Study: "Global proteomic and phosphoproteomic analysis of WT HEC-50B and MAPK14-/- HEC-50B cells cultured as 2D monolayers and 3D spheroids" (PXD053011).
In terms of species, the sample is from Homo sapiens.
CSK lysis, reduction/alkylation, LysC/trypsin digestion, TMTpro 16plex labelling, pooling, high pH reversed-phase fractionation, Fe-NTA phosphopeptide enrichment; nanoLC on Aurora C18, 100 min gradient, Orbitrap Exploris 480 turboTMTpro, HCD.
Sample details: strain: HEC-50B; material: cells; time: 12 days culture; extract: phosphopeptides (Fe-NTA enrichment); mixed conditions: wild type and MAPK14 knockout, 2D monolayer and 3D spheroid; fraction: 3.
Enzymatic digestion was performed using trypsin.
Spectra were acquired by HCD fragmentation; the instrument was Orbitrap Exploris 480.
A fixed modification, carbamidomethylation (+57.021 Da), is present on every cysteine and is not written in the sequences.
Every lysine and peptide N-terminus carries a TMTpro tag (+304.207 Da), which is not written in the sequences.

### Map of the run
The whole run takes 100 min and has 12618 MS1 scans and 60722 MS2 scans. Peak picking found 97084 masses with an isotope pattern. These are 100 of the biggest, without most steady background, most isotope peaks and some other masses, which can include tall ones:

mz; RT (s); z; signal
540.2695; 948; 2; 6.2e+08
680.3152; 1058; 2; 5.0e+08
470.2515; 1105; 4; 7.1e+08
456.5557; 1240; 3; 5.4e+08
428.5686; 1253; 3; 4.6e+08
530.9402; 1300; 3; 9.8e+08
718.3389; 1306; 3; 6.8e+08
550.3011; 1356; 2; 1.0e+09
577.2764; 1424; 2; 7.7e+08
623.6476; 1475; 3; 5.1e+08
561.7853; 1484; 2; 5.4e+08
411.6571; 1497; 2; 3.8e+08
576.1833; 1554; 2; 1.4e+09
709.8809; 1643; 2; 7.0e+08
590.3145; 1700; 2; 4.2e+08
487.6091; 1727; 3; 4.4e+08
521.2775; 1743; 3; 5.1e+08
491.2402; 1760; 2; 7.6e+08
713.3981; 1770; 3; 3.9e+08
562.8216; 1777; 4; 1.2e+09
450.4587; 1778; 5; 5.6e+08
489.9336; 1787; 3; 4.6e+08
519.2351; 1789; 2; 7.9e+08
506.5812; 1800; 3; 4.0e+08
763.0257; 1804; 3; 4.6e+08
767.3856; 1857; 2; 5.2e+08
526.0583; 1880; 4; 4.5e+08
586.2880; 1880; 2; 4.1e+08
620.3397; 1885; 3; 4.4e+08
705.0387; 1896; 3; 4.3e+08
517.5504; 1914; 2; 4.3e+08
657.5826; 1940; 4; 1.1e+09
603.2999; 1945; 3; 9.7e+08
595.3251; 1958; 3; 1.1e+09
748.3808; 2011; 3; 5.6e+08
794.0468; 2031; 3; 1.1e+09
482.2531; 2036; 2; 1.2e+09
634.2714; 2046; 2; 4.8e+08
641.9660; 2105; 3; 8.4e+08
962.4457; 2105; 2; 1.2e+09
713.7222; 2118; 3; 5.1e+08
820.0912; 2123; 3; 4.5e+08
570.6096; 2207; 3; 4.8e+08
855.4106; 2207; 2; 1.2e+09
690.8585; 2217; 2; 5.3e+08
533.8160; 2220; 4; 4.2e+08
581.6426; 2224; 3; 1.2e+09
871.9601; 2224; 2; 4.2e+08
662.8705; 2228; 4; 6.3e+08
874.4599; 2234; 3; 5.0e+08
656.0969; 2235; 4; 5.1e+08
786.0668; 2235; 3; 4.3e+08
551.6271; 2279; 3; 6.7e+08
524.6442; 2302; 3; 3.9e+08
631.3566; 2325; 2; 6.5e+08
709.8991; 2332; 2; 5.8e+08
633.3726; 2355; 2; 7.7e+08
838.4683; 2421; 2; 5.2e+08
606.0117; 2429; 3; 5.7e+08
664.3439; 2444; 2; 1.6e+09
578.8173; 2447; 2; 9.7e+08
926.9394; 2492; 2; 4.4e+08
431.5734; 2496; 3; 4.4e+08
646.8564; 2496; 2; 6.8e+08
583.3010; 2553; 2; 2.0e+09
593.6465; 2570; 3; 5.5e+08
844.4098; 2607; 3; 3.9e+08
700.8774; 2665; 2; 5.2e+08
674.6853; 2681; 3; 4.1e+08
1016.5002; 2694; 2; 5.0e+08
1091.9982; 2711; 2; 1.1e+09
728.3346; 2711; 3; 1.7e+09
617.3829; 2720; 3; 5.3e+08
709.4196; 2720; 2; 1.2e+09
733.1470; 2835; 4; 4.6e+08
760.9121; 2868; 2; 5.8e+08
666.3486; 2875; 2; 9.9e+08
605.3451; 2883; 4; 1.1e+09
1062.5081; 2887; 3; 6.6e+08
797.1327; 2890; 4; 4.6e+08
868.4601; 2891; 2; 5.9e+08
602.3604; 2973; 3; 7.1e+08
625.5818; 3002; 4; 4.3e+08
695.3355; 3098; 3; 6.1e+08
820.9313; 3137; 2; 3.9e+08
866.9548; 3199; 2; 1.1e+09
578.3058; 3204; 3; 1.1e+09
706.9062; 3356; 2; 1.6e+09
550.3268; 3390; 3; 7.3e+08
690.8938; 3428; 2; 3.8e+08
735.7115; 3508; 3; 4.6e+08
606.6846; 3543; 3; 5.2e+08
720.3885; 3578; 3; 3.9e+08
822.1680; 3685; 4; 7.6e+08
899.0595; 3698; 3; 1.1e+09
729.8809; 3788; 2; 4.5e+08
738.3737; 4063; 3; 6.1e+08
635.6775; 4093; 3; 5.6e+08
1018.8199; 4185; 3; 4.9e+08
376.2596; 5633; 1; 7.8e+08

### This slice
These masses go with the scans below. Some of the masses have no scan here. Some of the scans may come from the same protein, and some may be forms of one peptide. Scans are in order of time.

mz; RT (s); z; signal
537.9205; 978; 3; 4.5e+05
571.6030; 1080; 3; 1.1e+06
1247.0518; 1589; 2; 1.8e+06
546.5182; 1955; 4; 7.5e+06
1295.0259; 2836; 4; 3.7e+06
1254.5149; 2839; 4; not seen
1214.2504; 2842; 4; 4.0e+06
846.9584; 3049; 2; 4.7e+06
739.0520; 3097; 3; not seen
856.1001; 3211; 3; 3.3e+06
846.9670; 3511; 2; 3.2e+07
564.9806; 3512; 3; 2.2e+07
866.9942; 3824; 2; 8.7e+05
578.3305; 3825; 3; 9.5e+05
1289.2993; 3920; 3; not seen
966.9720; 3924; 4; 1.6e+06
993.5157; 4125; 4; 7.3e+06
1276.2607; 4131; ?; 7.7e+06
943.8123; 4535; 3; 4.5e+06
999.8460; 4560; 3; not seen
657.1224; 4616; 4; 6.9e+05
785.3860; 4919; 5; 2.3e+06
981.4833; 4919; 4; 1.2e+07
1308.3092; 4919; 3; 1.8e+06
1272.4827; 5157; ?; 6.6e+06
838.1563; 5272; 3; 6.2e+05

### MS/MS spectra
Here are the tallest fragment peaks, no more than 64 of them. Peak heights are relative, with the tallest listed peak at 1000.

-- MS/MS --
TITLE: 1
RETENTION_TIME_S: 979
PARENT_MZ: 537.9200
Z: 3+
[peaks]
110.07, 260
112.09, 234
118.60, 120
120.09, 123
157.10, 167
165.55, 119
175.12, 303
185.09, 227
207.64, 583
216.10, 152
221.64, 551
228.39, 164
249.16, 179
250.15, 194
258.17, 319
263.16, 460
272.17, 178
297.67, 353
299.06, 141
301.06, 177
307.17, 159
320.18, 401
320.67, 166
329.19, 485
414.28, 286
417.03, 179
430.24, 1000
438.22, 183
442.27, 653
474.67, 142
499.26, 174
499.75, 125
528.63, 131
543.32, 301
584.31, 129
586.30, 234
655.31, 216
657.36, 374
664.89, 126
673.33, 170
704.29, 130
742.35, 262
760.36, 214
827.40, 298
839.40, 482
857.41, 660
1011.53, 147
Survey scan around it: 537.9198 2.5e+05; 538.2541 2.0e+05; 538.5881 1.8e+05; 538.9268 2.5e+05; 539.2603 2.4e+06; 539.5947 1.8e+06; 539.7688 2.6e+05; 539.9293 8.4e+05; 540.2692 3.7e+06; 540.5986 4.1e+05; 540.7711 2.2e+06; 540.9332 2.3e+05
Plausible peptides:
  HTNPSSSS[+79.9663]PGTR (probable, 95%)
From: Transforming growth factor-beta receptor-associated protein 1 (TGFBRAP1, Q8WUH2)
Fragment assignments:
175.12 y(1)
430.24 y(4)
442.27 b(1)
221.64 b(1)++
543.32 b(2)
272.17 b(2)++
657.36 b(3)
329.19 b(3)++
499.26 y(5)-H3PO4
586.30 y(6)-H3PO4
673.33 y(7)-H3PO4
760.36 y(8)-H3PO4
857.41 y(9)-H3PO4
263.16 b(2)-H2O++
320.18 b(3)-H2O++
320.67 b(3)-NH3++
499.75 b(7)-NH3++
414.28 a(1)
157.10 PS-CO internal
185.09 PS internal
216.10 TN internal
110.07 H immonium
112.09 R-NH3 immonium

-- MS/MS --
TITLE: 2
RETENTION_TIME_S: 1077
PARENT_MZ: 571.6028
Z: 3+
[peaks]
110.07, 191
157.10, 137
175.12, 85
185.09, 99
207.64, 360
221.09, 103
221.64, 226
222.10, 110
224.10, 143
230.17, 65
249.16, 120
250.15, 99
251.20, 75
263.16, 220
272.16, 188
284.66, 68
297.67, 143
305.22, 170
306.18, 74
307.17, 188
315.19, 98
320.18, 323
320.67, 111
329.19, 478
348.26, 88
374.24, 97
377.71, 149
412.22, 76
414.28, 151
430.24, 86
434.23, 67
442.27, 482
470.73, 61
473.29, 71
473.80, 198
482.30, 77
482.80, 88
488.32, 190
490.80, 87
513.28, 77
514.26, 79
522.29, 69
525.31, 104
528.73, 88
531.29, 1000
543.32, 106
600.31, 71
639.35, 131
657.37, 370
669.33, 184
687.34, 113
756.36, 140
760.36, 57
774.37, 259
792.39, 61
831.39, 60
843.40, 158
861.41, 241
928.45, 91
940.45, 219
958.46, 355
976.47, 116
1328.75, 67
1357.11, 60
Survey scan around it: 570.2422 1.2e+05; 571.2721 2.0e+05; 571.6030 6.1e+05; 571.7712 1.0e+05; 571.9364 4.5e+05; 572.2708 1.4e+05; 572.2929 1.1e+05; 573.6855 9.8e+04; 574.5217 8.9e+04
Relative to scan 1, the neutral mass is about 101.05 Da heavier. Recurring here: that scan's b(1), b(1)++, b(2), b(2)++, b(3) and b(3)++. Shifted by that mass: scan 1's y(4) to 531.29 (y(5) here).
Plausible peptides:
  HTNPS[+79.9663]SSSPGTRT (possible, 50%)
  HTNPSSSS[+79.9663]PGTRT (possible, 40%)
The peaks do not settle the modification site.
From: Transforming growth factor-beta receptor-associated protein 1 (TGFBRAP1, Q8WUH2)
Fragment assignments for the leading candidate:
434.23 y(4)
531.29 y(5)
792.39 y(8)
528.73 y(10)++
442.27 b(1)
221.64 b(1)++
543.32 b(2)
272.16 b(2)++
657.37 b(3)
329.19 b(3)++
377.71 b(4)++
513.28 y(5)-H2O
514.26 y(5)-NH3
600.31 y(6)-H2O
687.34 y(7)-H2O
774.37 y(8)-H2O
861.41 y(9)-H3PO4
958.46 y(10)-H3PO4
525.31 b(2)-H2O
263.16 b(2)-H2O++
639.35 b(3)-H2O
320.18 b(3)-H2O++
320.67 b(3)-NH3++
412.22 b(5)-H3PO4++
414.28 a(1)
157.10 SP-CO internal
185.09 SP internal
110.07 H immonium
305.22 tag ion

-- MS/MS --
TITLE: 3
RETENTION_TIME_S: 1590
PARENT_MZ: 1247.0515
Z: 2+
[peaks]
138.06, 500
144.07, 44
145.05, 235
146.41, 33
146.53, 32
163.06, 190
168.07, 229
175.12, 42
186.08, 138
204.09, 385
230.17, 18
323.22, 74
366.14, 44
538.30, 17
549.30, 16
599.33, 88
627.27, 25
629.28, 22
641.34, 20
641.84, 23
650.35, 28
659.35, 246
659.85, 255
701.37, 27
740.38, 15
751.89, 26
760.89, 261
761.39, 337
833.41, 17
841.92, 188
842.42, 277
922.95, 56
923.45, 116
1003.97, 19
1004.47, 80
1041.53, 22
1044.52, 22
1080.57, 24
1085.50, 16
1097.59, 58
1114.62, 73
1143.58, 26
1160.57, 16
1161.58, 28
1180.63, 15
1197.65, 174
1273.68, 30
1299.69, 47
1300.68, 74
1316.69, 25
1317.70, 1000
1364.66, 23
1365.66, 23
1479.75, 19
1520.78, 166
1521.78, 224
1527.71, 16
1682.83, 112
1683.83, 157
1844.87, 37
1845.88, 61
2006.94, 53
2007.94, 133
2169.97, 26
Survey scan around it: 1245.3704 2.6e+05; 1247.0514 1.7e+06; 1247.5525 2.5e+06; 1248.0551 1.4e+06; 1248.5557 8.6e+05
Plausible peptides:
  GTN[+1378.4757]YTVR (probable, 90%)
From: Laminin subunit beta-1 (LAMB1, P07942)
Fragment assignments:
175.12 y(1)
538.30 y(4)
740.38 b(4)
138.06 HexNAc fragment
144.07 HexNAc fragment
168.07 HexNAc-2H2O
186.08 HexNAc-H2O
204.09 HexNAc
366.14 HexHexNAc
659.35 Y1++
760.89 Y2++
841.92 Y3++
922.95 Y4++
1003.97 Y5++
1114.62 Y0
1317.70 Y1
1520.78 Y2
1682.83 Y3
1844.87 Y4
2006.94 Y5
659.85 Y1++ iso1
761.39 Y2++ iso1
842.42 Y3++ iso1
923.45 Y4++ iso1
1521.78 Y2 iso1
1683.83 Y3 iso1
1845.88 Y4 iso1

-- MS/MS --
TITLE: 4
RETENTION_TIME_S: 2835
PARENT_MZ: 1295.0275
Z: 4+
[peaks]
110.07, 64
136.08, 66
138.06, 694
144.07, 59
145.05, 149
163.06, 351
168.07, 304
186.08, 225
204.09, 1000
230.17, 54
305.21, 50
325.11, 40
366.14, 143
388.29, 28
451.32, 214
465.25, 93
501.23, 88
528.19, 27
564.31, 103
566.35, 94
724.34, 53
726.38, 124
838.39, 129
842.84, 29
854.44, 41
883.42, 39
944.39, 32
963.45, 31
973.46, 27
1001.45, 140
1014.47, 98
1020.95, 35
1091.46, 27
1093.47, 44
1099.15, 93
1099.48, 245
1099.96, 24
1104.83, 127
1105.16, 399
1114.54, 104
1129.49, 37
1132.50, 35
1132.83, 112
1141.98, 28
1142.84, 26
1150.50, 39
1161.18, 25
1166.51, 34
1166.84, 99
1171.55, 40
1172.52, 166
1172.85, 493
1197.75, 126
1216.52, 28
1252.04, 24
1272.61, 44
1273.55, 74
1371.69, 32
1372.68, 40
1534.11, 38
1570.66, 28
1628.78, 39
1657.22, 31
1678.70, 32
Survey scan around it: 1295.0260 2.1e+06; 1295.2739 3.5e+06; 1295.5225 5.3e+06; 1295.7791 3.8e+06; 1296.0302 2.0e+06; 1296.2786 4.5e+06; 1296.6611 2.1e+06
Plausible peptides:
  CVCNYLGTVQEHCN[+1864.6342]GSDCQCDK (probable, 90%)
From: Laminin subunit beta-1 (LAMB1, P07942)
Fragment assignments:
451.32 y(1)
566.35 y(2)
726.38 y(3)
854.44 y(4)
1014.47 y(5)
1129.49 y(6)
1216.52 y(7)
1273.55 y(8)
842.84 y(11)++
1099.96 y(16)++
465.25 b(1)
564.31 b(2)
724.34 b(3)
838.39 b(4)
1001.45 b(5)
1114.54 b(6)
1171.55 b(7)
1272.61 b(8)
1628.78 b(11)
883.42 b(12)++
1091.46 y(16)-NH3++
973.46 a(5)
138.06 HexNAc fragment
144.07 HexNAc fragment
168.07 HexNAc-2H2O
186.08 HexNAc-H2O
204.09 HexNAc
366.14 HexHexNAc
528.19 Hex2HexNAc
1104.83 Y0+++
1172.52 Y1+++
110.07 H immonium
136.08 Y immonium
305.21 tag ion
1105.16 Y0+++ iso1
1172.85 Y1+++ iso1

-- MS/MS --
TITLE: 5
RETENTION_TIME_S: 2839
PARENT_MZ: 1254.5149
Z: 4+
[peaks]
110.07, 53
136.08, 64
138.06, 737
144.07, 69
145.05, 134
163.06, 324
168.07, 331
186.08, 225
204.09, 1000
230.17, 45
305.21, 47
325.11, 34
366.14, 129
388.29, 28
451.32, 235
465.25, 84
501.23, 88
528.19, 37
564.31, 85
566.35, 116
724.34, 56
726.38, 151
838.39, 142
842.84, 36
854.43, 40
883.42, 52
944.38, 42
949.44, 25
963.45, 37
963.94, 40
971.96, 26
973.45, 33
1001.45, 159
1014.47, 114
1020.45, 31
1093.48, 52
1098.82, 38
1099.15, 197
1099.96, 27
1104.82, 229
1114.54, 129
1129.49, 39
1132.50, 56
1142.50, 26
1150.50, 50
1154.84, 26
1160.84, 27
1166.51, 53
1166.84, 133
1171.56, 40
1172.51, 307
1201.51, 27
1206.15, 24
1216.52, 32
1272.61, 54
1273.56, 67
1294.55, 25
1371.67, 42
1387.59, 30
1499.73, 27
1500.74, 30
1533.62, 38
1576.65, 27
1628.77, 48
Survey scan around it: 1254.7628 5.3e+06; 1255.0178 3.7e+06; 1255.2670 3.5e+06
Plausible peptides:
  CVCNYLGTVQEHCN[+1702.5813]GSDCQCDK (probable, 90%)
From: Laminin subunit beta-1 (LAMB1, P07942)
Fragment assignments:
451.32 y(1)
566.35 y(2)
726.38 y(3)
854.43 y(4)
1014.47 y(5)
1129.49 y(6)
1216.52 y(7)
1273.56 y(8)
1387.59 y(9)
842.84 y(11)++
1099.96 y(16)++
465.25 b(1)
564.31 b(2)
724.34 b(3)
838.39 b(4)
1001.45 b(5)
1114.54 b(6)
1171.56 b(7)
1272.61 b(8)
1371.67 b(9)
1499.73 b(10)
1628.77 b(11)
883.42 b(12)++
1020.45 b(14)++
973.45 a(5)
138.06 HexNAc fragment
144.07 HexNAc fragment
168.07 HexNAc-2H2O
186.08 HexNAc-H2O
204.09 HexNAc
366.14 HexHexNAc
528.19 Hex2HexNAc
1104.82 Y0+++
1172.51 Y1+++
110.07 H immonium
136.08 Y immonium
305.21 tag ion
1500.74 b(10) iso1

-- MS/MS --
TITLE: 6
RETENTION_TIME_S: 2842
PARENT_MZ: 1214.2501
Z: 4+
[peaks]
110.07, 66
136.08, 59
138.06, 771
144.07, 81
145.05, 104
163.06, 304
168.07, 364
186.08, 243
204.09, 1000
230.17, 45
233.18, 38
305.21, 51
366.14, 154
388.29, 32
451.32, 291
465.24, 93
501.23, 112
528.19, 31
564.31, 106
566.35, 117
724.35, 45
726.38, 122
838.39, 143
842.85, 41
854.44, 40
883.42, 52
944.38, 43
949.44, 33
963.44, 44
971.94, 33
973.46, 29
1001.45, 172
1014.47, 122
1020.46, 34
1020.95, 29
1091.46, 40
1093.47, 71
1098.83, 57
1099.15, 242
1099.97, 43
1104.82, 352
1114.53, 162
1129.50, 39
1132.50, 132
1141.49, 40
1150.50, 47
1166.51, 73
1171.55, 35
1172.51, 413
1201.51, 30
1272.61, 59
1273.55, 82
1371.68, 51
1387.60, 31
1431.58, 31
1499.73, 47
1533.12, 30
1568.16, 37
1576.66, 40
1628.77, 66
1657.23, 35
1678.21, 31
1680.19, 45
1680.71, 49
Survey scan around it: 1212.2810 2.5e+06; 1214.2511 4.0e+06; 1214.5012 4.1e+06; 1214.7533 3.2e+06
Plausible peptides:
  CVCNYLGTVQEHCN[+1540.5285]GSDCQCDK with an M+1 precursor (probable, 90%)
From: Laminin subunit beta-1 (LAMB1, P07942)
Fragment assignments:
451.32 y(1)
566.35 y(2)
726.38 y(3)
854.44 y(4)
1014.47 y(5)
1129.50 y(6)
1273.55 y(8)
1387.60 y(9)
842.85 y(11)++
1099.97 y(16)++
465.24 b(1)
564.31 b(2)
724.35 b(3)
838.39 b(4)
1001.45 b(5)
1114.53 b(6)
1171.55 b(7)
1272.61 b(8)
1371.68 b(9)
1499.73 b(10)
1628.77 b(11)
883.42 b(12)++
963.44 b(13)++
1020.46 b(14)++
1431.58 b(21)++
1091.46 y(16)-NH3++
1141.49 b(17)-NH3++
973.46 a(5)
138.06 HexNAc fragment
144.07 HexNAc fragment
168.07 HexNAc-2H2O
186.08 HexNAc-H2O
204.09 HexNAc
366.14 HexHexNAc
528.19 Hex2HexNAc
1104.82 Y0+++
1172.51 Y1+++
110.07 H immonium
136.08 Y immonium
305.21 tag ion

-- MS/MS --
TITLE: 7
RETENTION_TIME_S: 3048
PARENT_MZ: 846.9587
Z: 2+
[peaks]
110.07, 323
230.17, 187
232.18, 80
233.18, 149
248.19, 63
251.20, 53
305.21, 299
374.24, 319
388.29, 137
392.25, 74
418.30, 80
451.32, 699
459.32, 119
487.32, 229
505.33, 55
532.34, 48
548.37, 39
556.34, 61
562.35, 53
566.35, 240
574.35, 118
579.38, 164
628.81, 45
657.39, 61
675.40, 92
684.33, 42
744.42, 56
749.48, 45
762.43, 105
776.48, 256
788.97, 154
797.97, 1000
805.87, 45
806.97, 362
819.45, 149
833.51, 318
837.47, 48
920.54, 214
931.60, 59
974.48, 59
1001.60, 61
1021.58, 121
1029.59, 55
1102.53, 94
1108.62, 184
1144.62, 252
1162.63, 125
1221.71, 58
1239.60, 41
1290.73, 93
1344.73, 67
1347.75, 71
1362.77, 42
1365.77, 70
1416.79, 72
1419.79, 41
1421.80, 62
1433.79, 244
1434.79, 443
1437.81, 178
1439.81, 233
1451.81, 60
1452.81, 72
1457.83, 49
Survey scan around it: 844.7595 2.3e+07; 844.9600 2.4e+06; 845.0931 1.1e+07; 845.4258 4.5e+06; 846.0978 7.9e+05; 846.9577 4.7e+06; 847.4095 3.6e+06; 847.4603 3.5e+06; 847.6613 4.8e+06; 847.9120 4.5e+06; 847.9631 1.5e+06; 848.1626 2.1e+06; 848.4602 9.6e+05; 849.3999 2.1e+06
Plausible peptides:
  S[+79.9663]ISTSGPLDK (likely, 75%)
  SIS[+79.9663]TSGPLDK (unlikely, 25%)
The peaks do not settle the modification site.
From: C-myc promoter-binding protein (DENND4A, Q7Z401)
Fragment assignments for the leading candidate:
451.32 y(1)
566.35 y(2)
776.48 y(4)
833.51 y(5)
920.54 y(6)
1021.58 y(7)
1108.62 y(8)
1221.71 y(9)
487.32 b(2)-H3PO4
574.35 b(3)-H3PO4
675.40 b(4)-H3PO4
762.43 b(5)-H3PO4
819.45 b(6)-H3PO4
1029.59 b(8)-H3PO4
1144.62 b(9)-H3PO4
797.97 precursor-H3PO4++
305.21 tag ion

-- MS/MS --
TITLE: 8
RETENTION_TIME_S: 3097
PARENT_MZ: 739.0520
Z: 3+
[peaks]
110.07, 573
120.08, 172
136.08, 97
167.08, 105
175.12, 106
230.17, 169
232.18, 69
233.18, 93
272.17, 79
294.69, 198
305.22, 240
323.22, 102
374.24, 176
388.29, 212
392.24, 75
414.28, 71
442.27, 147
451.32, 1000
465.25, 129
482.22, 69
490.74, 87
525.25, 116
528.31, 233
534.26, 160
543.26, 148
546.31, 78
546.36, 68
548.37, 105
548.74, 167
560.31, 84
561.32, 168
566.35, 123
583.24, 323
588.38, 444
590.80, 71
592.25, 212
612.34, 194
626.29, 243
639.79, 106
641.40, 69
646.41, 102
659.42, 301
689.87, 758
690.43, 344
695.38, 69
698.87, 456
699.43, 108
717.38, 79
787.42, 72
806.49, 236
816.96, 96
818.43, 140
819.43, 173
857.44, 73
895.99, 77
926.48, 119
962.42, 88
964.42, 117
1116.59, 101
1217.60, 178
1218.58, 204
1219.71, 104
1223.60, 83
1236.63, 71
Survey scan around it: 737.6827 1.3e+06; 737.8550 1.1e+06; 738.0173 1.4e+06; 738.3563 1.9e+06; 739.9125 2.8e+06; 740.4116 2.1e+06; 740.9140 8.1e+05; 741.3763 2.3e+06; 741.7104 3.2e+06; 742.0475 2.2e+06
Plausible peptides:
  HTS[+79.9663]PSSDSLLFAHK (likely, 65%)
  HT[+79.9663]SPSSDSLLFAHK (unlikely, 10%)
  HTSPS[+79.9663]SDSLLFAHK (unlikely, 10%)
  HTSPSS[+79.9663]DSLLFAHK (unlikely, 10%)
The peaks do not settle the modification site.
From: DNA-dependent protein kinase catalytic subunit (PRKDC, P78527)
Fragment assignments for the leading candidate:
451.32 y(1)
588.38 y(2)
294.69 y(2)++
659.42 y(3)
806.49 y(4)
442.27 b(1)
548.74 b(7)++
592.25 b(8)++
612.34 b(3)-H3PO4
482.22 b(6)-H2O++
543.26 b(8)-H3PO4++
583.24 b(8)-H2O++
639.79 b(9)-H2O++
414.28 a(1)
110.07 H immonium
120.08 F immonium
305.22 tag ion

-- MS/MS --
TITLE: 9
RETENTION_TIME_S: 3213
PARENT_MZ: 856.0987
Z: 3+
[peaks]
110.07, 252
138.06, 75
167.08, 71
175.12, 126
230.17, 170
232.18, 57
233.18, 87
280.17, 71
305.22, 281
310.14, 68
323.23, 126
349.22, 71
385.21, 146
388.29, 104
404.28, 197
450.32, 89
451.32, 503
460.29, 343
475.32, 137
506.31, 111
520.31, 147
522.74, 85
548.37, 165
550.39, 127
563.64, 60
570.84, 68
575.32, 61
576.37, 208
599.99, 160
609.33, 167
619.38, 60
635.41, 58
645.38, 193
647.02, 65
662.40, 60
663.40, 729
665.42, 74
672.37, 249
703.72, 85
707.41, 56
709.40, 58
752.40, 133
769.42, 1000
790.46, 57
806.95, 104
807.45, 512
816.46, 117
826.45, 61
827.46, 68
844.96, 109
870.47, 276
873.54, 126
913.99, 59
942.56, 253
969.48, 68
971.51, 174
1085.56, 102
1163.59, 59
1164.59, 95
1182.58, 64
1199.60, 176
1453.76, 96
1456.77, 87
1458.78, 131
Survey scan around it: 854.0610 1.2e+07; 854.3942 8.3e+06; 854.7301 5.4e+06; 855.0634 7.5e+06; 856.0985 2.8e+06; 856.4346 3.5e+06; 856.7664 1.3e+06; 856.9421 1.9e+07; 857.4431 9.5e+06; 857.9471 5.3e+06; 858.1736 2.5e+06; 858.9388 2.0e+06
Plausible peptides:
  VATSPIS[+79.9663]PTENNTTPPDALTR (confident, 98%)
From: Serine/threonine-protein kinase PAK 1 (PAK1, Q13153)
Fragment assignments:
175.12 y(1)
460.29 y(4)
575.32 y(5)
672.37 y(6)
769.42 y(7)
385.21 y(7)++
870.47 y(8)
971.51 y(9)
1085.56 y(10)
1199.60 y(11)
404.28 b(1)
475.32 b(2)
576.37 b(3)
663.40 b(4)
873.54 b(6)
752.40 y(7)-NH3
1182.58 y(11)-NH3
942.56 b(7)-H3PO4
548.37 a(3)
310.14 PPD internal
305.22 tag ion

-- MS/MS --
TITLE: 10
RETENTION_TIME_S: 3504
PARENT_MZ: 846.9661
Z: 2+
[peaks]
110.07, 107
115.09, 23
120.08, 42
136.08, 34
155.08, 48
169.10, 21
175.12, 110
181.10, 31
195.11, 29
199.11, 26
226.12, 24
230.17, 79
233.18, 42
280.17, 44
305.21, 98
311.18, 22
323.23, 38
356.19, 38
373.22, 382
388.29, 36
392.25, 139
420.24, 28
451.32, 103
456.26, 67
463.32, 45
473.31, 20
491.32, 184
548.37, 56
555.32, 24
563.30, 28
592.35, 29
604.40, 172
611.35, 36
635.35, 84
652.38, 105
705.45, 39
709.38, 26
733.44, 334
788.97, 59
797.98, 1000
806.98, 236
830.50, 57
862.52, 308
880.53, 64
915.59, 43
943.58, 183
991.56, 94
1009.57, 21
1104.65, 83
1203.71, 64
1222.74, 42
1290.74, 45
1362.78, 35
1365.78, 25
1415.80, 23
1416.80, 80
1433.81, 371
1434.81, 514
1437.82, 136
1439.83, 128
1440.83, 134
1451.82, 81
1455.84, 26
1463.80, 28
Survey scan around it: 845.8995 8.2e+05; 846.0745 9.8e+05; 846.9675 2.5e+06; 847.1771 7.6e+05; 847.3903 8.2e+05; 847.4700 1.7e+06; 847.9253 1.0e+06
Plausible peptides:
  SVIEPLPVT[+79.9663]PTR (confident, 99%)
From: Serine/threonine-protein kinase PAK 1 (PAK1, Q13153)
Fragment assignments:
175.12 y(1)
373.22 y(3)
392.25 b(1)
491.32 b(2)
604.40 b(3)
733.44 b(4)
830.50 b(5)
943.58 b(6)
356.19 y(3)-NH3
456.26 y(4)-H3PO4
652.38 y(6)-H3PO4
862.52 y(8)-H3PO4
991.56 y(9)-H3PO4
1104.65 y(10)-H3PO4
1203.71 y(11)-H3PO4
473.31 b(2)-H2O
1222.74 b(9)-H3PO4
463.32 a(2)
705.45 a(4)
915.59 a(6)
797.98 precursor-H3PO4++
181.10 PT-H2O internal
199.11 PT internal
305.21 tag ion

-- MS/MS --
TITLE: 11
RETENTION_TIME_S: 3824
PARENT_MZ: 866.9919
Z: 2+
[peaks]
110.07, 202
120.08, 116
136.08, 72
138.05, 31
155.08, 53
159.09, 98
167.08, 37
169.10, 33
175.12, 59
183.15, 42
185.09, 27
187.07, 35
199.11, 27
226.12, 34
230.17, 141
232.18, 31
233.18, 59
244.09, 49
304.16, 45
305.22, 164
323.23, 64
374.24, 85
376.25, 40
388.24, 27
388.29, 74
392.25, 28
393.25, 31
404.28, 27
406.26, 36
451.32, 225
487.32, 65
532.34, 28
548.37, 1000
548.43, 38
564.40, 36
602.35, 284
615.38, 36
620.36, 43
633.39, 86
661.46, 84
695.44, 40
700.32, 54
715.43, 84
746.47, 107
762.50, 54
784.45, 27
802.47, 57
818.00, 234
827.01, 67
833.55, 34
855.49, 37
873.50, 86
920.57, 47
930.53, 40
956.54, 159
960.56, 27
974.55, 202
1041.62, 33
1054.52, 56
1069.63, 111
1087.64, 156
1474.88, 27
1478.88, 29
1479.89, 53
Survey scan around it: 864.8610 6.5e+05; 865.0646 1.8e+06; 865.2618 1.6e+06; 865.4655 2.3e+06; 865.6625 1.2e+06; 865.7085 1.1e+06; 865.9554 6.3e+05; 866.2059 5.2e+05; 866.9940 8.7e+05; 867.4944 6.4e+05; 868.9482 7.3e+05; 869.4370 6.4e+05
Plausible peptides:
  S[+79.9663]IDISATIPK (confident, 99%)
From: Condensin complex subunit 2 (NCAPH, Q15003)
Fragment assignments:
451.32 y(1)
548.37 y(2)
661.46 y(3)
762.50 y(4)
833.55 y(5)
920.57 y(6)
700.32 b(3)
487.32 b(2)-H3PO4
602.35 b(3)-H3PO4
715.43 b(4)-H3PO4
802.47 b(5)-H3PO4
873.50 b(6)-H3PO4
974.55 b(7)-H3PO4
1054.52 b(7)-H2O
1087.64 b(8)-H3PO4
818.00 precursor-H3PO4++
305.22 tag ion

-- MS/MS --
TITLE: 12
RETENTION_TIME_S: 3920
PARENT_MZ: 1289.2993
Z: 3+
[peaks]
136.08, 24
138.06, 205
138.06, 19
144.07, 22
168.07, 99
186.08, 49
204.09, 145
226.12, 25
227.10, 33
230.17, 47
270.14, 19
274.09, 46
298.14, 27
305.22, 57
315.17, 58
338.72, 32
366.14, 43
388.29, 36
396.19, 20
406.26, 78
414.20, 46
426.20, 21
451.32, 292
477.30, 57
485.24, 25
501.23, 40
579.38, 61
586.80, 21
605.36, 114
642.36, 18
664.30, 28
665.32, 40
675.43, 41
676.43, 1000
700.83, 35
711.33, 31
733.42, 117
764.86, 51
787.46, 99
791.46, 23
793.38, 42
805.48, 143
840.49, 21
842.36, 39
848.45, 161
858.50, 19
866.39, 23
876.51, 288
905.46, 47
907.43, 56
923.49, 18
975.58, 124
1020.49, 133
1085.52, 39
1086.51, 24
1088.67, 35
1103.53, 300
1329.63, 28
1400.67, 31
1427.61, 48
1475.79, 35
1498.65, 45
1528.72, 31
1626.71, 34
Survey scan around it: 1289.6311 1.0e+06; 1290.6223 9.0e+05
Plausible peptides:
  TAQQN[+0.9840]GDTPEAQGLDIT[+79.9663]TYGESNLVAEPQK with an M+1 precursor (probable, 90%)
From: Condensin complex subunit 2 (NCAPH, Q15003)
Fragment assignments:
451.32 y(1)
579.38 y(2)
676.43 y(3)
338.72 y(3)++
805.48 y(4)
876.51 y(5)
975.58 y(6)
1088.67 y(7)
1475.79 y(11)
406.26 b(1)
477.30 b(2)
605.36 b(3)
733.42 b(4)
848.45 b(5)
905.46 b(6)
1020.49 b(7)
787.46 y(4)-H2O
858.50 y(5)-H2O
1103.53 b(8)-H2O
1329.63 b(10)-H2O
1400.67 b(11)-H2O
1528.72 b(12)-H2O
226.12 PQ internal
227.10 PE internal
298.14 PEA internal
315.17 SNL internal
414.20 QGLD internal
426.20 PEAQ internal
136.08 Y immonium
305.22 tag ion

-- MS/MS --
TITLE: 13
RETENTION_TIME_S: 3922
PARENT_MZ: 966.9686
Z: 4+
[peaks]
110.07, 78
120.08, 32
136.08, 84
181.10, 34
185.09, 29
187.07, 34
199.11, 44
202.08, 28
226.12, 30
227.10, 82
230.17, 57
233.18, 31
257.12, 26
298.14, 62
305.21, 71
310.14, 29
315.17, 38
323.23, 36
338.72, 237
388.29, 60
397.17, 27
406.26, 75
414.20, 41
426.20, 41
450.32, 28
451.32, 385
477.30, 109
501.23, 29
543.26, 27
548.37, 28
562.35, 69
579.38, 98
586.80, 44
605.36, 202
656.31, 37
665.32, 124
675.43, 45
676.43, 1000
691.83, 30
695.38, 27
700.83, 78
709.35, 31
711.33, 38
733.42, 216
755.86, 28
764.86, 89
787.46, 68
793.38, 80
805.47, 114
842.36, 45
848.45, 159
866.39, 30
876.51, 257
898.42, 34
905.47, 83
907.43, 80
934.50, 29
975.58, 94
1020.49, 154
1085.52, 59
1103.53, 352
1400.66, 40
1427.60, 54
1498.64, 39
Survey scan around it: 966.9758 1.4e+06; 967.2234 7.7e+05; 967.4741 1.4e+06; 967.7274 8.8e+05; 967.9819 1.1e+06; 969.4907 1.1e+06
Plausible peptides:
  TAQQN[+0.9840]GDT[+79.9663]PEAQGLDITTYGESNLVAEPQK (probable, 90%)
From: Condensin complex subunit 2 (NCAPH, Q15003)
Fragment assignments:
451.32 y(1)
579.38 y(2)
676.43 y(3)
338.72 y(3)++
805.47 y(4)
876.51 y(5)
975.58 y(6)
406.26 b(1)
477.30 b(2)
605.36 b(3)
733.42 b(4)
848.45 b(5)
905.47 b(6)
1020.49 b(7)
1427.60 b(10)
1498.64 b(11)
562.35 y(2)-NH3
787.46 y(4)-H2O
1103.53 b(8)-H3PO4
1400.66 b(11)-H3PO4
187.07 GE internal
199.11 PE-CO internal
202.08 SN internal
226.12 PQ internal
227.10 PE internal
257.12 QQ internal
298.14 PEA internal
315.17 SNL internal
414.20 QGLD internal
426.20 PEAQ internal
136.08 Y immonium
305.21 tag ion

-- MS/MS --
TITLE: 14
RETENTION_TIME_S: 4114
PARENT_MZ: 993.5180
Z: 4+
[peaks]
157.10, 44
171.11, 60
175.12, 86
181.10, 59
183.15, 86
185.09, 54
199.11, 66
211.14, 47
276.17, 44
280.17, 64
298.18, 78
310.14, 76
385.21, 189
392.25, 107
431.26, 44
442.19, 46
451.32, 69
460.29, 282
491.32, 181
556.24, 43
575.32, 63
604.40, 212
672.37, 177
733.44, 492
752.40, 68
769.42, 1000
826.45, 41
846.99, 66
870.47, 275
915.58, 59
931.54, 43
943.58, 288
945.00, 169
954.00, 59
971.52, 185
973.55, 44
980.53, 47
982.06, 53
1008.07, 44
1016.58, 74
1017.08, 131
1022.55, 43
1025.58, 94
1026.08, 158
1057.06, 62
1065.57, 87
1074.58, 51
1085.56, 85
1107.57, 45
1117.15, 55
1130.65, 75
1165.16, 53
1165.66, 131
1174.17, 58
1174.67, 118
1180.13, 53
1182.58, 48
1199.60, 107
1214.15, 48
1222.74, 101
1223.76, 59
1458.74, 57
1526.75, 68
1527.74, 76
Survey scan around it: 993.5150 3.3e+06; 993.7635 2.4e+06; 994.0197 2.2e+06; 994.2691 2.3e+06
Against scan 9, the neutral mass is about 1404.77 Da heavier. Recurring here: scan 9's y(5), y(6), y(7), y(7)++, y(8), y(9), y(10) and y(11).
Plausible peptides:
  SVIEPLPVT[+79.9663]PTRDVATSPISPTENNTTPPDALTR (probable, 90%)
  SVIEPLPVTPT[+79.9663]RDVATSPISPTENNTTPPDALTR (unlikely, 5%)
The peaks do not settle the modification site.
From: Serine/threonine-protein kinase PAK 1 (PAK1, Q13153)
Fragment assignments for the leading candidate:
175.12 y(1)
276.17 y(2)
460.29 y(4)
575.32 y(5)
672.37 y(6)
769.42 y(7)
385.21 y(7)++
870.47 y(8)
971.52 y(9)
1085.56 y(10)
1199.60 y(11)
1526.75 y(14)
392.25 b(1)
491.32 b(2)
604.40 b(3)
733.44 b(4)
943.58 b(6)
980.53 b(15)++
752.40 y(7)-NH3
1182.58 y(11)-NH3
1222.74 b(9)-H3PO4
931.54 b(15)-H3PO4++
982.06 b(16)-H3PO4++
1025.58 b(17)-H3PO4++
1065.57 b(17)-H2O++
1130.65 b(19)-H3PO4++
1174.17 b(20)-H3PO4++
1214.15 b(20)-H2O++
915.58 a(6)
157.10 SP-CO internal
171.11 VA internal
181.10 PT-H2O internal
183.15 PL-CO internal
185.09 SP internal
199.11 PT internal
211.14 PL internal
280.17 SPI-H2O internal
298.18 SPI internal
310.14 PPD internal
442.19 PTEN internal
556.24 PTENN internal
1026.08 b(17)-H3PO4++ iso1
1174.67 b(20)-H3PO4++ iso1
1527.74 y(14) iso1

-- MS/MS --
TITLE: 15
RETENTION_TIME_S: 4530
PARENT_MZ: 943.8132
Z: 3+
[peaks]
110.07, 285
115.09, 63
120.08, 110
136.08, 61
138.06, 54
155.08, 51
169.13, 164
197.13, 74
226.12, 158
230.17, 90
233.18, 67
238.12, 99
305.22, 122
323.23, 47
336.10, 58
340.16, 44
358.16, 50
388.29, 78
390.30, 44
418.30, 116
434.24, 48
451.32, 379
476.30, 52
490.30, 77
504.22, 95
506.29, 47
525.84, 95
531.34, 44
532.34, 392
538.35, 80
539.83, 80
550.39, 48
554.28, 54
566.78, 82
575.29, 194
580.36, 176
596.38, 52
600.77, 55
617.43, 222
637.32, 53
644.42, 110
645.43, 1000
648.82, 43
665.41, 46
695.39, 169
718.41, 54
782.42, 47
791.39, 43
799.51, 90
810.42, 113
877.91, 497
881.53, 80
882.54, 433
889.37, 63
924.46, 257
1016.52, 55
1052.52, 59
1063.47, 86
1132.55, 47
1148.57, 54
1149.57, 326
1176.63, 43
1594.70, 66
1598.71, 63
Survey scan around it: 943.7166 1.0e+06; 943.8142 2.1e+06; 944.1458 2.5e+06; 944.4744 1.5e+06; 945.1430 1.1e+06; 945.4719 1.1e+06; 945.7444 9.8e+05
Plausible peptides:
  LNIPGT[+79.9663]PVLEDFPQNDDEK (confident, 99%)
From: Condensin complex subunit 2 (NCAPH, Q15003)
Fragment assignments:
451.32 y(1)
580.36 y(2)
695.39 y(3)
810.42 y(4)
924.46 y(5)
1052.52 y(6)
1149.57 y(7)
575.29 y(7)++
648.82 y(8)++
418.30 b(1)
532.34 b(2)
645.43 b(3)
799.51 b(5)
1176.63 b(8)
1132.55 y(7)-NH3
566.78 y(7)-NH3++
882.54 b(6)-H3PO4
390.30 a(1)
617.43 a(3)
155.08 PG internal
169.13 PV-CO internal
197.13 PV internal
226.12 PQ internal
336.10 PGT[+79.9663] internal
340.16 PQN internal
358.16 LED internal
554.28 PVLED internal
120.08 F immonium
305.22 tag ion

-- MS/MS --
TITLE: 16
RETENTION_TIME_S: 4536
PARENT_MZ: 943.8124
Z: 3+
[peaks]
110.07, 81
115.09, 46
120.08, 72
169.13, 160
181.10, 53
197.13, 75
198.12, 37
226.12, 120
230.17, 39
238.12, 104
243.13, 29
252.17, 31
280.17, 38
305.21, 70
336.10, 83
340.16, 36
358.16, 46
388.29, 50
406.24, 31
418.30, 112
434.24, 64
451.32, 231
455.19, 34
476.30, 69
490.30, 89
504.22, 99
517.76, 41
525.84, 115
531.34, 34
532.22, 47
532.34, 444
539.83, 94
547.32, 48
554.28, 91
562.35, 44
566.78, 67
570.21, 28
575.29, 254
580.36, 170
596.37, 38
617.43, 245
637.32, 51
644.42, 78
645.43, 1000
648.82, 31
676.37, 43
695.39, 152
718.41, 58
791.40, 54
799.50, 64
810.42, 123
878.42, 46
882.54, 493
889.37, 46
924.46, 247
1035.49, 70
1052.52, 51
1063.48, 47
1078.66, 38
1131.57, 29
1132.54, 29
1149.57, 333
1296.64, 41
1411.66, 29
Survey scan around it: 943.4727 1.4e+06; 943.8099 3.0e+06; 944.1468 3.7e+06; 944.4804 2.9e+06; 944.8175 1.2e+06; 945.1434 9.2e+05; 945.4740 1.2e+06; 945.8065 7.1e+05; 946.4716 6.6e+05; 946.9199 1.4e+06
The same precursor as scan 15 and at about the same time. Recurring here: scan 15's y(2), y(3), y(4), y(5), y(6), y(7), y(7)++ and y(8)++.
Plausible peptides:
  LNIPGT[+79.9663]PVLEDFPQNDDEK (confident, 99%)
From: Condensin complex subunit 2 (NCAPH, Q15003)
Fragment assignments:
451.32 y(1)
580.36 y(2)
695.39 y(3)
810.42 y(4)
924.46 y(5)
1052.52 y(6)
1149.57 y(7)
575.29 y(7)++
1296.64 y(8)
648.82 y(8)++
1411.66 y(9)
418.30 b(1)
532.34 b(2)
645.43 b(3)
799.50 b(5)
562.35 y(2)-H2O
1035.49 y(6)-NH3
517.76 y(6)-H2O++
1131.57 y(7)-H2O
1132.54 y(7)-NH3
566.78 y(7)-NH3++
882.54 b(6)-H3PO4
1078.66 b(8)-H3PO4
617.43 a(3)
169.13 PV-CO internal
197.13 PV internal
198.12 PQ-CO internal
226.12 PQ internal
243.13 LE internal
336.10 PGT[+79.9663] internal
340.16 PQN internal
358.16 LED internal
455.19 PQND internal
532.22 PGT[+79.9663]PV internal
554.28 PVLED internal
570.21 PQNDD internal
120.08 F immonium
305.21 tag ion

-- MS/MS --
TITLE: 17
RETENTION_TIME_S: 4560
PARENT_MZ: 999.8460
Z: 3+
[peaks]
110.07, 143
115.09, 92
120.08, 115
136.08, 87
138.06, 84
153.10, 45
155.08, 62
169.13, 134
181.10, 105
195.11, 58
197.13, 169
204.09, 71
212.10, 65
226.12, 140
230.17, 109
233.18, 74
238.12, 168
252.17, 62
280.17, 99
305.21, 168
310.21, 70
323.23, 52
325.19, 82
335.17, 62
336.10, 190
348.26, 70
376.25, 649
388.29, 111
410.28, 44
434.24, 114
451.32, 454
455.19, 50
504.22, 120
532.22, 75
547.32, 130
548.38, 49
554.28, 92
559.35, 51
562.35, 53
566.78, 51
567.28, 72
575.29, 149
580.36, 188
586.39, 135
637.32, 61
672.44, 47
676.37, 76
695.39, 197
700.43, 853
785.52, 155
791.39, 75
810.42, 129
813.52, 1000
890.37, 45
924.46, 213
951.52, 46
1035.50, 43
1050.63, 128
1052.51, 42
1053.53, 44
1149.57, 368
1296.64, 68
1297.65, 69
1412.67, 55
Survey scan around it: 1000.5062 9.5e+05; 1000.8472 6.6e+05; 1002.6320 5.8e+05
Against scan 15, the neutral mass is about 168.10 Da heavier. Recurring here: that scan's y(1), y(2), y(3), y(4), y(5), y(6), y(7) and y(7)++. Moved by the same mass: scan 15's b(1) to 586.39 (b(3) here), b(2) to 700.43 (b(4) here), b(3) to 813.52 (b(5) here).
Plausible peptides:
  APLNIPGT[+79.9663]PVLEDFPQNDDEK (confident, 99%)
From: Condensin complex subunit 2 (NCAPH, Q15003)
Fragment assignments:
451.32 y(1)
580.36 y(2)
695.39 y(3)
810.42 y(4)
924.46 y(5)
1052.51 y(6)
1149.57 y(7)
575.29 y(7)++
1296.64 y(8)
376.25 b(1)
586.39 b(3)
700.43 b(4)
813.52 b(5)
562.35 y(2)-H2O
566.78 y(7)-NH3++
1050.63 b(8)-H3PO4
348.26 a(1)
672.44 a(4)
785.52 a(5)
155.08 PG internal
169.13 PV-CO internal
197.13 PV internal
226.12 PQ internal
310.21 PVL internal
325.19 PLN internal
336.10 PGT[+79.9663] internal
455.19 PQND internal
532.22 PGT[+79.9663]PV internal
554.28 PVLED internal
120.08 F immonium
305.21 tag ion
1297.65 y(8) iso1

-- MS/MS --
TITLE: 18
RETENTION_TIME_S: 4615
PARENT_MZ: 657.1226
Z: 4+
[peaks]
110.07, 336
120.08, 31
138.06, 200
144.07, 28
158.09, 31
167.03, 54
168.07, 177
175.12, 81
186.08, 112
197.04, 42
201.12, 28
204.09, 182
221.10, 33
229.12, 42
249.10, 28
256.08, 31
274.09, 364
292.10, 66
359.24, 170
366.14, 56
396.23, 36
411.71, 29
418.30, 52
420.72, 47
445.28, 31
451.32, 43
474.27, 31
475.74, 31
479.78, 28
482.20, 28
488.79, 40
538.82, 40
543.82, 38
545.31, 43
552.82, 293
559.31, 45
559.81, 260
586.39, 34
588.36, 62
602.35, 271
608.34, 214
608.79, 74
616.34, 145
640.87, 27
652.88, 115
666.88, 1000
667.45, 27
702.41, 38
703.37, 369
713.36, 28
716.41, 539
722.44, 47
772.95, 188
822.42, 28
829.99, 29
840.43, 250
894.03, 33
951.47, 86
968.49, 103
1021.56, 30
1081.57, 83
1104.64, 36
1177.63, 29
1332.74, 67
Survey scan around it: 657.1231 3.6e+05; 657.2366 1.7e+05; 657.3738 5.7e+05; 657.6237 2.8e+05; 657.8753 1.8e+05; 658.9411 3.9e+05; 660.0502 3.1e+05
Plausible peptides:
  RVESLSQVEVILQHSAADIAR (confident, 99%)
From: Laminin subunit beta-1 (LAMB1, P07942)
Fragment assignments:
175.12 y(1)
359.24 y(3)
474.27 y(4)
545.31 y(5)
616.34 y(6)
703.37 y(7)
840.43 y(8)
420.72 y(8)++
968.49 y(9)
1081.57 y(10)
445.28 b(5)++
488.79 b(6)++
1104.64 b(7)
552.82 b(7)++
602.35 b(8)++
1332.74 b(9)
666.88 b(9)++
716.41 b(10)++
772.95 b(11)++
158.09 y(1)-NH3
822.42 y(8)-H2O
411.71 y(8)-H2O++
951.47 y(9)-NH3
475.74 y(9)-H2O++
1177.63 y(11)-NH3
479.78 b(6)-H2O++
543.82 b(7)-H2O++
201.12 SL internal
229.12 VE internal
110.07 H immonium

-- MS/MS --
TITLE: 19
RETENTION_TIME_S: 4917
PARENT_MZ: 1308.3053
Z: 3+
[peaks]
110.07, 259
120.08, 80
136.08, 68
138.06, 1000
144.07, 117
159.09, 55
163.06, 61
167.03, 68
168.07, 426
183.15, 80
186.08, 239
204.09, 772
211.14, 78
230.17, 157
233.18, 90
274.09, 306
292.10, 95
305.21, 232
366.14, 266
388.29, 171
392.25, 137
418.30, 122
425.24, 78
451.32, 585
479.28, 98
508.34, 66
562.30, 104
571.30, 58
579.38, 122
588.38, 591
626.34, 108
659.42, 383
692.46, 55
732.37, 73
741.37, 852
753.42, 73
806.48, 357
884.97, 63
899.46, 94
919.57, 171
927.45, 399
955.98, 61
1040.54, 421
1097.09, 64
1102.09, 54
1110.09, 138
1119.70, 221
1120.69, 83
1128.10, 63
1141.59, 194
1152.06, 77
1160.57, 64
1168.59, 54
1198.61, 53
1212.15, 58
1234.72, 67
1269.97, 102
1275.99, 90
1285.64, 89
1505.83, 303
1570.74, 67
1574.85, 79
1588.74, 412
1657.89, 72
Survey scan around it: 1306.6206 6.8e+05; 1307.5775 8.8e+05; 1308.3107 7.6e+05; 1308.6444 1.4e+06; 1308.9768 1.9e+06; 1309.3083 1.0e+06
Plausible peptides:
  SSFDWLTGSSTDPLVDHTS[+79.9663]PSSDSLLFAHK (probable, 95%)
From: DNA-dependent protein kinase catalytic subunit (PRKDC, P78527)
Fragment assignments:
451.32 y(1)
588.38 y(2)
659.42 y(3)
806.48 y(4)
919.57 y(5)
1234.72 y(8)
1505.83 y(11)
753.42 y(11)++
955.98 y(14)++
392.25 b(1)
479.28 b(2)
626.34 b(3)
741.37 b(4)
927.45 b(5)
1040.54 b(6)
1141.59 b(7)
1198.61 b(8)
1285.64 b(9)
1588.74 b(12)
1574.85 y(12)-H3PO4
1570.74 b(12)-H2O
899.46 a(5)
183.15 PL-CO internal
211.14 PL internal
425.24 DPLV internal
562.30 PLVDH internal
110.07 H immonium
120.08 F immonium
159.09 W immonium
305.21 tag ion

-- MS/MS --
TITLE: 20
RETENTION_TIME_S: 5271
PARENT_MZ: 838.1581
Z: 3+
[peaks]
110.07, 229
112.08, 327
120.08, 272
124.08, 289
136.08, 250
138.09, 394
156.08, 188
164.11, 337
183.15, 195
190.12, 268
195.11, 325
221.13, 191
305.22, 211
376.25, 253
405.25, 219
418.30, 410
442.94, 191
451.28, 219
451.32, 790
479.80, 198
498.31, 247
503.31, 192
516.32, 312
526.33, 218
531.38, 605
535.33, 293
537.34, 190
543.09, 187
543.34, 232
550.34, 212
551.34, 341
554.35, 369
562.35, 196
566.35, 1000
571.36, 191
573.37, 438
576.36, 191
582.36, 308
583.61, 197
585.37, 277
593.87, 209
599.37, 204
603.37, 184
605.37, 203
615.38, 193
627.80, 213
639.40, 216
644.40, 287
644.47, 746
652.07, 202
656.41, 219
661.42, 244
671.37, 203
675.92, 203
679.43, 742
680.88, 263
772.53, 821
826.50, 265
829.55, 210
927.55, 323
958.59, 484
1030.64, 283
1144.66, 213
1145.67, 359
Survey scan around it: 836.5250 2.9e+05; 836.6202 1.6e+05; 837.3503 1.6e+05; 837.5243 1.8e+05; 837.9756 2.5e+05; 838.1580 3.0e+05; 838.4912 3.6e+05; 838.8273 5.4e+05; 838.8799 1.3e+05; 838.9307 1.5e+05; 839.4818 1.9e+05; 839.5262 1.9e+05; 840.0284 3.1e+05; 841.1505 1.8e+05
Plausible peptides:
  LLLQGEADQSLLTFIDK (confident, 99%)
From: DNA-dependent protein kinase catalytic subunit (PRKDC, P78527)
Fragment assignments:
451.32 y(1)
566.35 y(2)
679.43 y(3)
826.50 y(4)
927.55 y(5)
418.30 b(1)
531.38 b(2)
644.47 b(3)
772.53 b(4)
829.55 b(5)
958.59 b(6)
1144.66 b(8)
661.42 y(3)-H2O
120.08 F immonium
305.22 tag ion

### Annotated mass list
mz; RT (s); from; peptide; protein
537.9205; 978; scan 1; HTNPSSSS[+79.9663]PGTR; TGFBRAP1
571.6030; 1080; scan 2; HTNPS[+79.9663]SSSPGTRT (site uncertain); TGFBRAP1
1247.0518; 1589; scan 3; GTN[+1378.4757]YTVR; LAMB1
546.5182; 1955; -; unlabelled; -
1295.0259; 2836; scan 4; CVCNYLGTVQEHCN[+1864.6342]GSDCQCDK; LAMB1
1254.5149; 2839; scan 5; CVCNYLGTVQEHCN[+1702.5813]GSDCQCDK; LAMB1
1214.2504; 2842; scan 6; CVCNYLGTVQEHCN[+1540.5285]GSDCQCDK with an M+1 precursor; LAMB1
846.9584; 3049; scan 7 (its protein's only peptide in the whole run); S[+79.9663]ISTSGPLDK (site uncertain); DENND4A (rests on one peptide)
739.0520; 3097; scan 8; HTS[+79.9663]PSSDSLLFAHK (site uncertain); PRKDC
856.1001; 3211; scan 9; VATSPIS[+79.9663]PTENNTTPPDALTR; PAK1
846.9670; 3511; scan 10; SVIEPLPVT[+79.9663]PTR; PAK1
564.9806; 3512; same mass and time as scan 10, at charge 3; SVIEPLPVT[+79.9663]PTR; PAK1
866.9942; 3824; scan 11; S[+79.9663]IDISATIPK; NCAPH
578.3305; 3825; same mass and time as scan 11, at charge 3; S[+79.9663]IDISATIPK; NCAPH
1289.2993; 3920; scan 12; TAQQN[+0.9840]GDTPEAQGLDIT[+79.9663]TYGESNLVAEPQK with an M+1 precursor; NCAPH
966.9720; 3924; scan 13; TAQQN[+0.9840]GDT[+79.9663]PEAQGLDITTYGESNLVAEPQK; NCAPH
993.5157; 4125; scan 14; SVIEPLPVT[+79.9663]PTRDVATSPISPTENNTTPPDALTR (site uncertain); PAK1
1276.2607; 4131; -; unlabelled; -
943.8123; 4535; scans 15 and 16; LNIPGT[+79.9663]PVLEDFPQNDDEK; NCAPH
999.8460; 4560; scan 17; APLNIPGT[+79.9663]PVLEDFPQNDDEK; NCAPH
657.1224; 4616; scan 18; RVESLSQVEVILQHSAADIAR; LAMB1
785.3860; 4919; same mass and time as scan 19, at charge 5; SSFDWLTGSSTDPLVDHTS[+79.9663]PSSDSLLFAHK; PRKDC
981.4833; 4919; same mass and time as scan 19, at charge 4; SSFDWLTGSSTDPLVDHTS[+79.9663]PSSDSLLFAHK; PRKDC
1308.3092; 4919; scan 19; SSFDWLTGSSTDPLVDHTS[+79.9663]PSSDSLLFAHK; PRKDC
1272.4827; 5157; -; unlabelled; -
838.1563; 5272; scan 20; LLLQGEADQSLLTFIDK; PRKDC

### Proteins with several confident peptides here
- Scans 1 and 2: 2 peptides of Transforming growth factor-beta receptor-associated protein 1 (TGFBRAP1, Q8WUH2). These scans cover residues 848-860 of its 860 residues.
- Scans 3, 4, 5, 6 and 18: 3 peptides of Laminin subunit beta-1 (LAMB1, P07942). These scans cover residues 675-681, 1028-1049 and 1550-1570 of its 1786 residues.
- Scans 8, 19 and 20: 3 peptides of DNA-dependent protein kinase catalytic subunit (PRKDC, P78527). These scans cover residues 2654-2683 and 3051-3067 of its 4128 residues.
- Scans 9, 10 and 14: 3 peptides of Serine/threonine-protein kinase PAK 1 (PAK1, Q13153). These scans cover residues 204-237 of its 545 residues.
- Scans 11, 12, 13, 15, 16 and 17: 4 peptides of Condensin complex subunit 2 (NCAPH, Q15003). These scans cover residues 42-62, 92-101 and 598-627 of its 741 residues.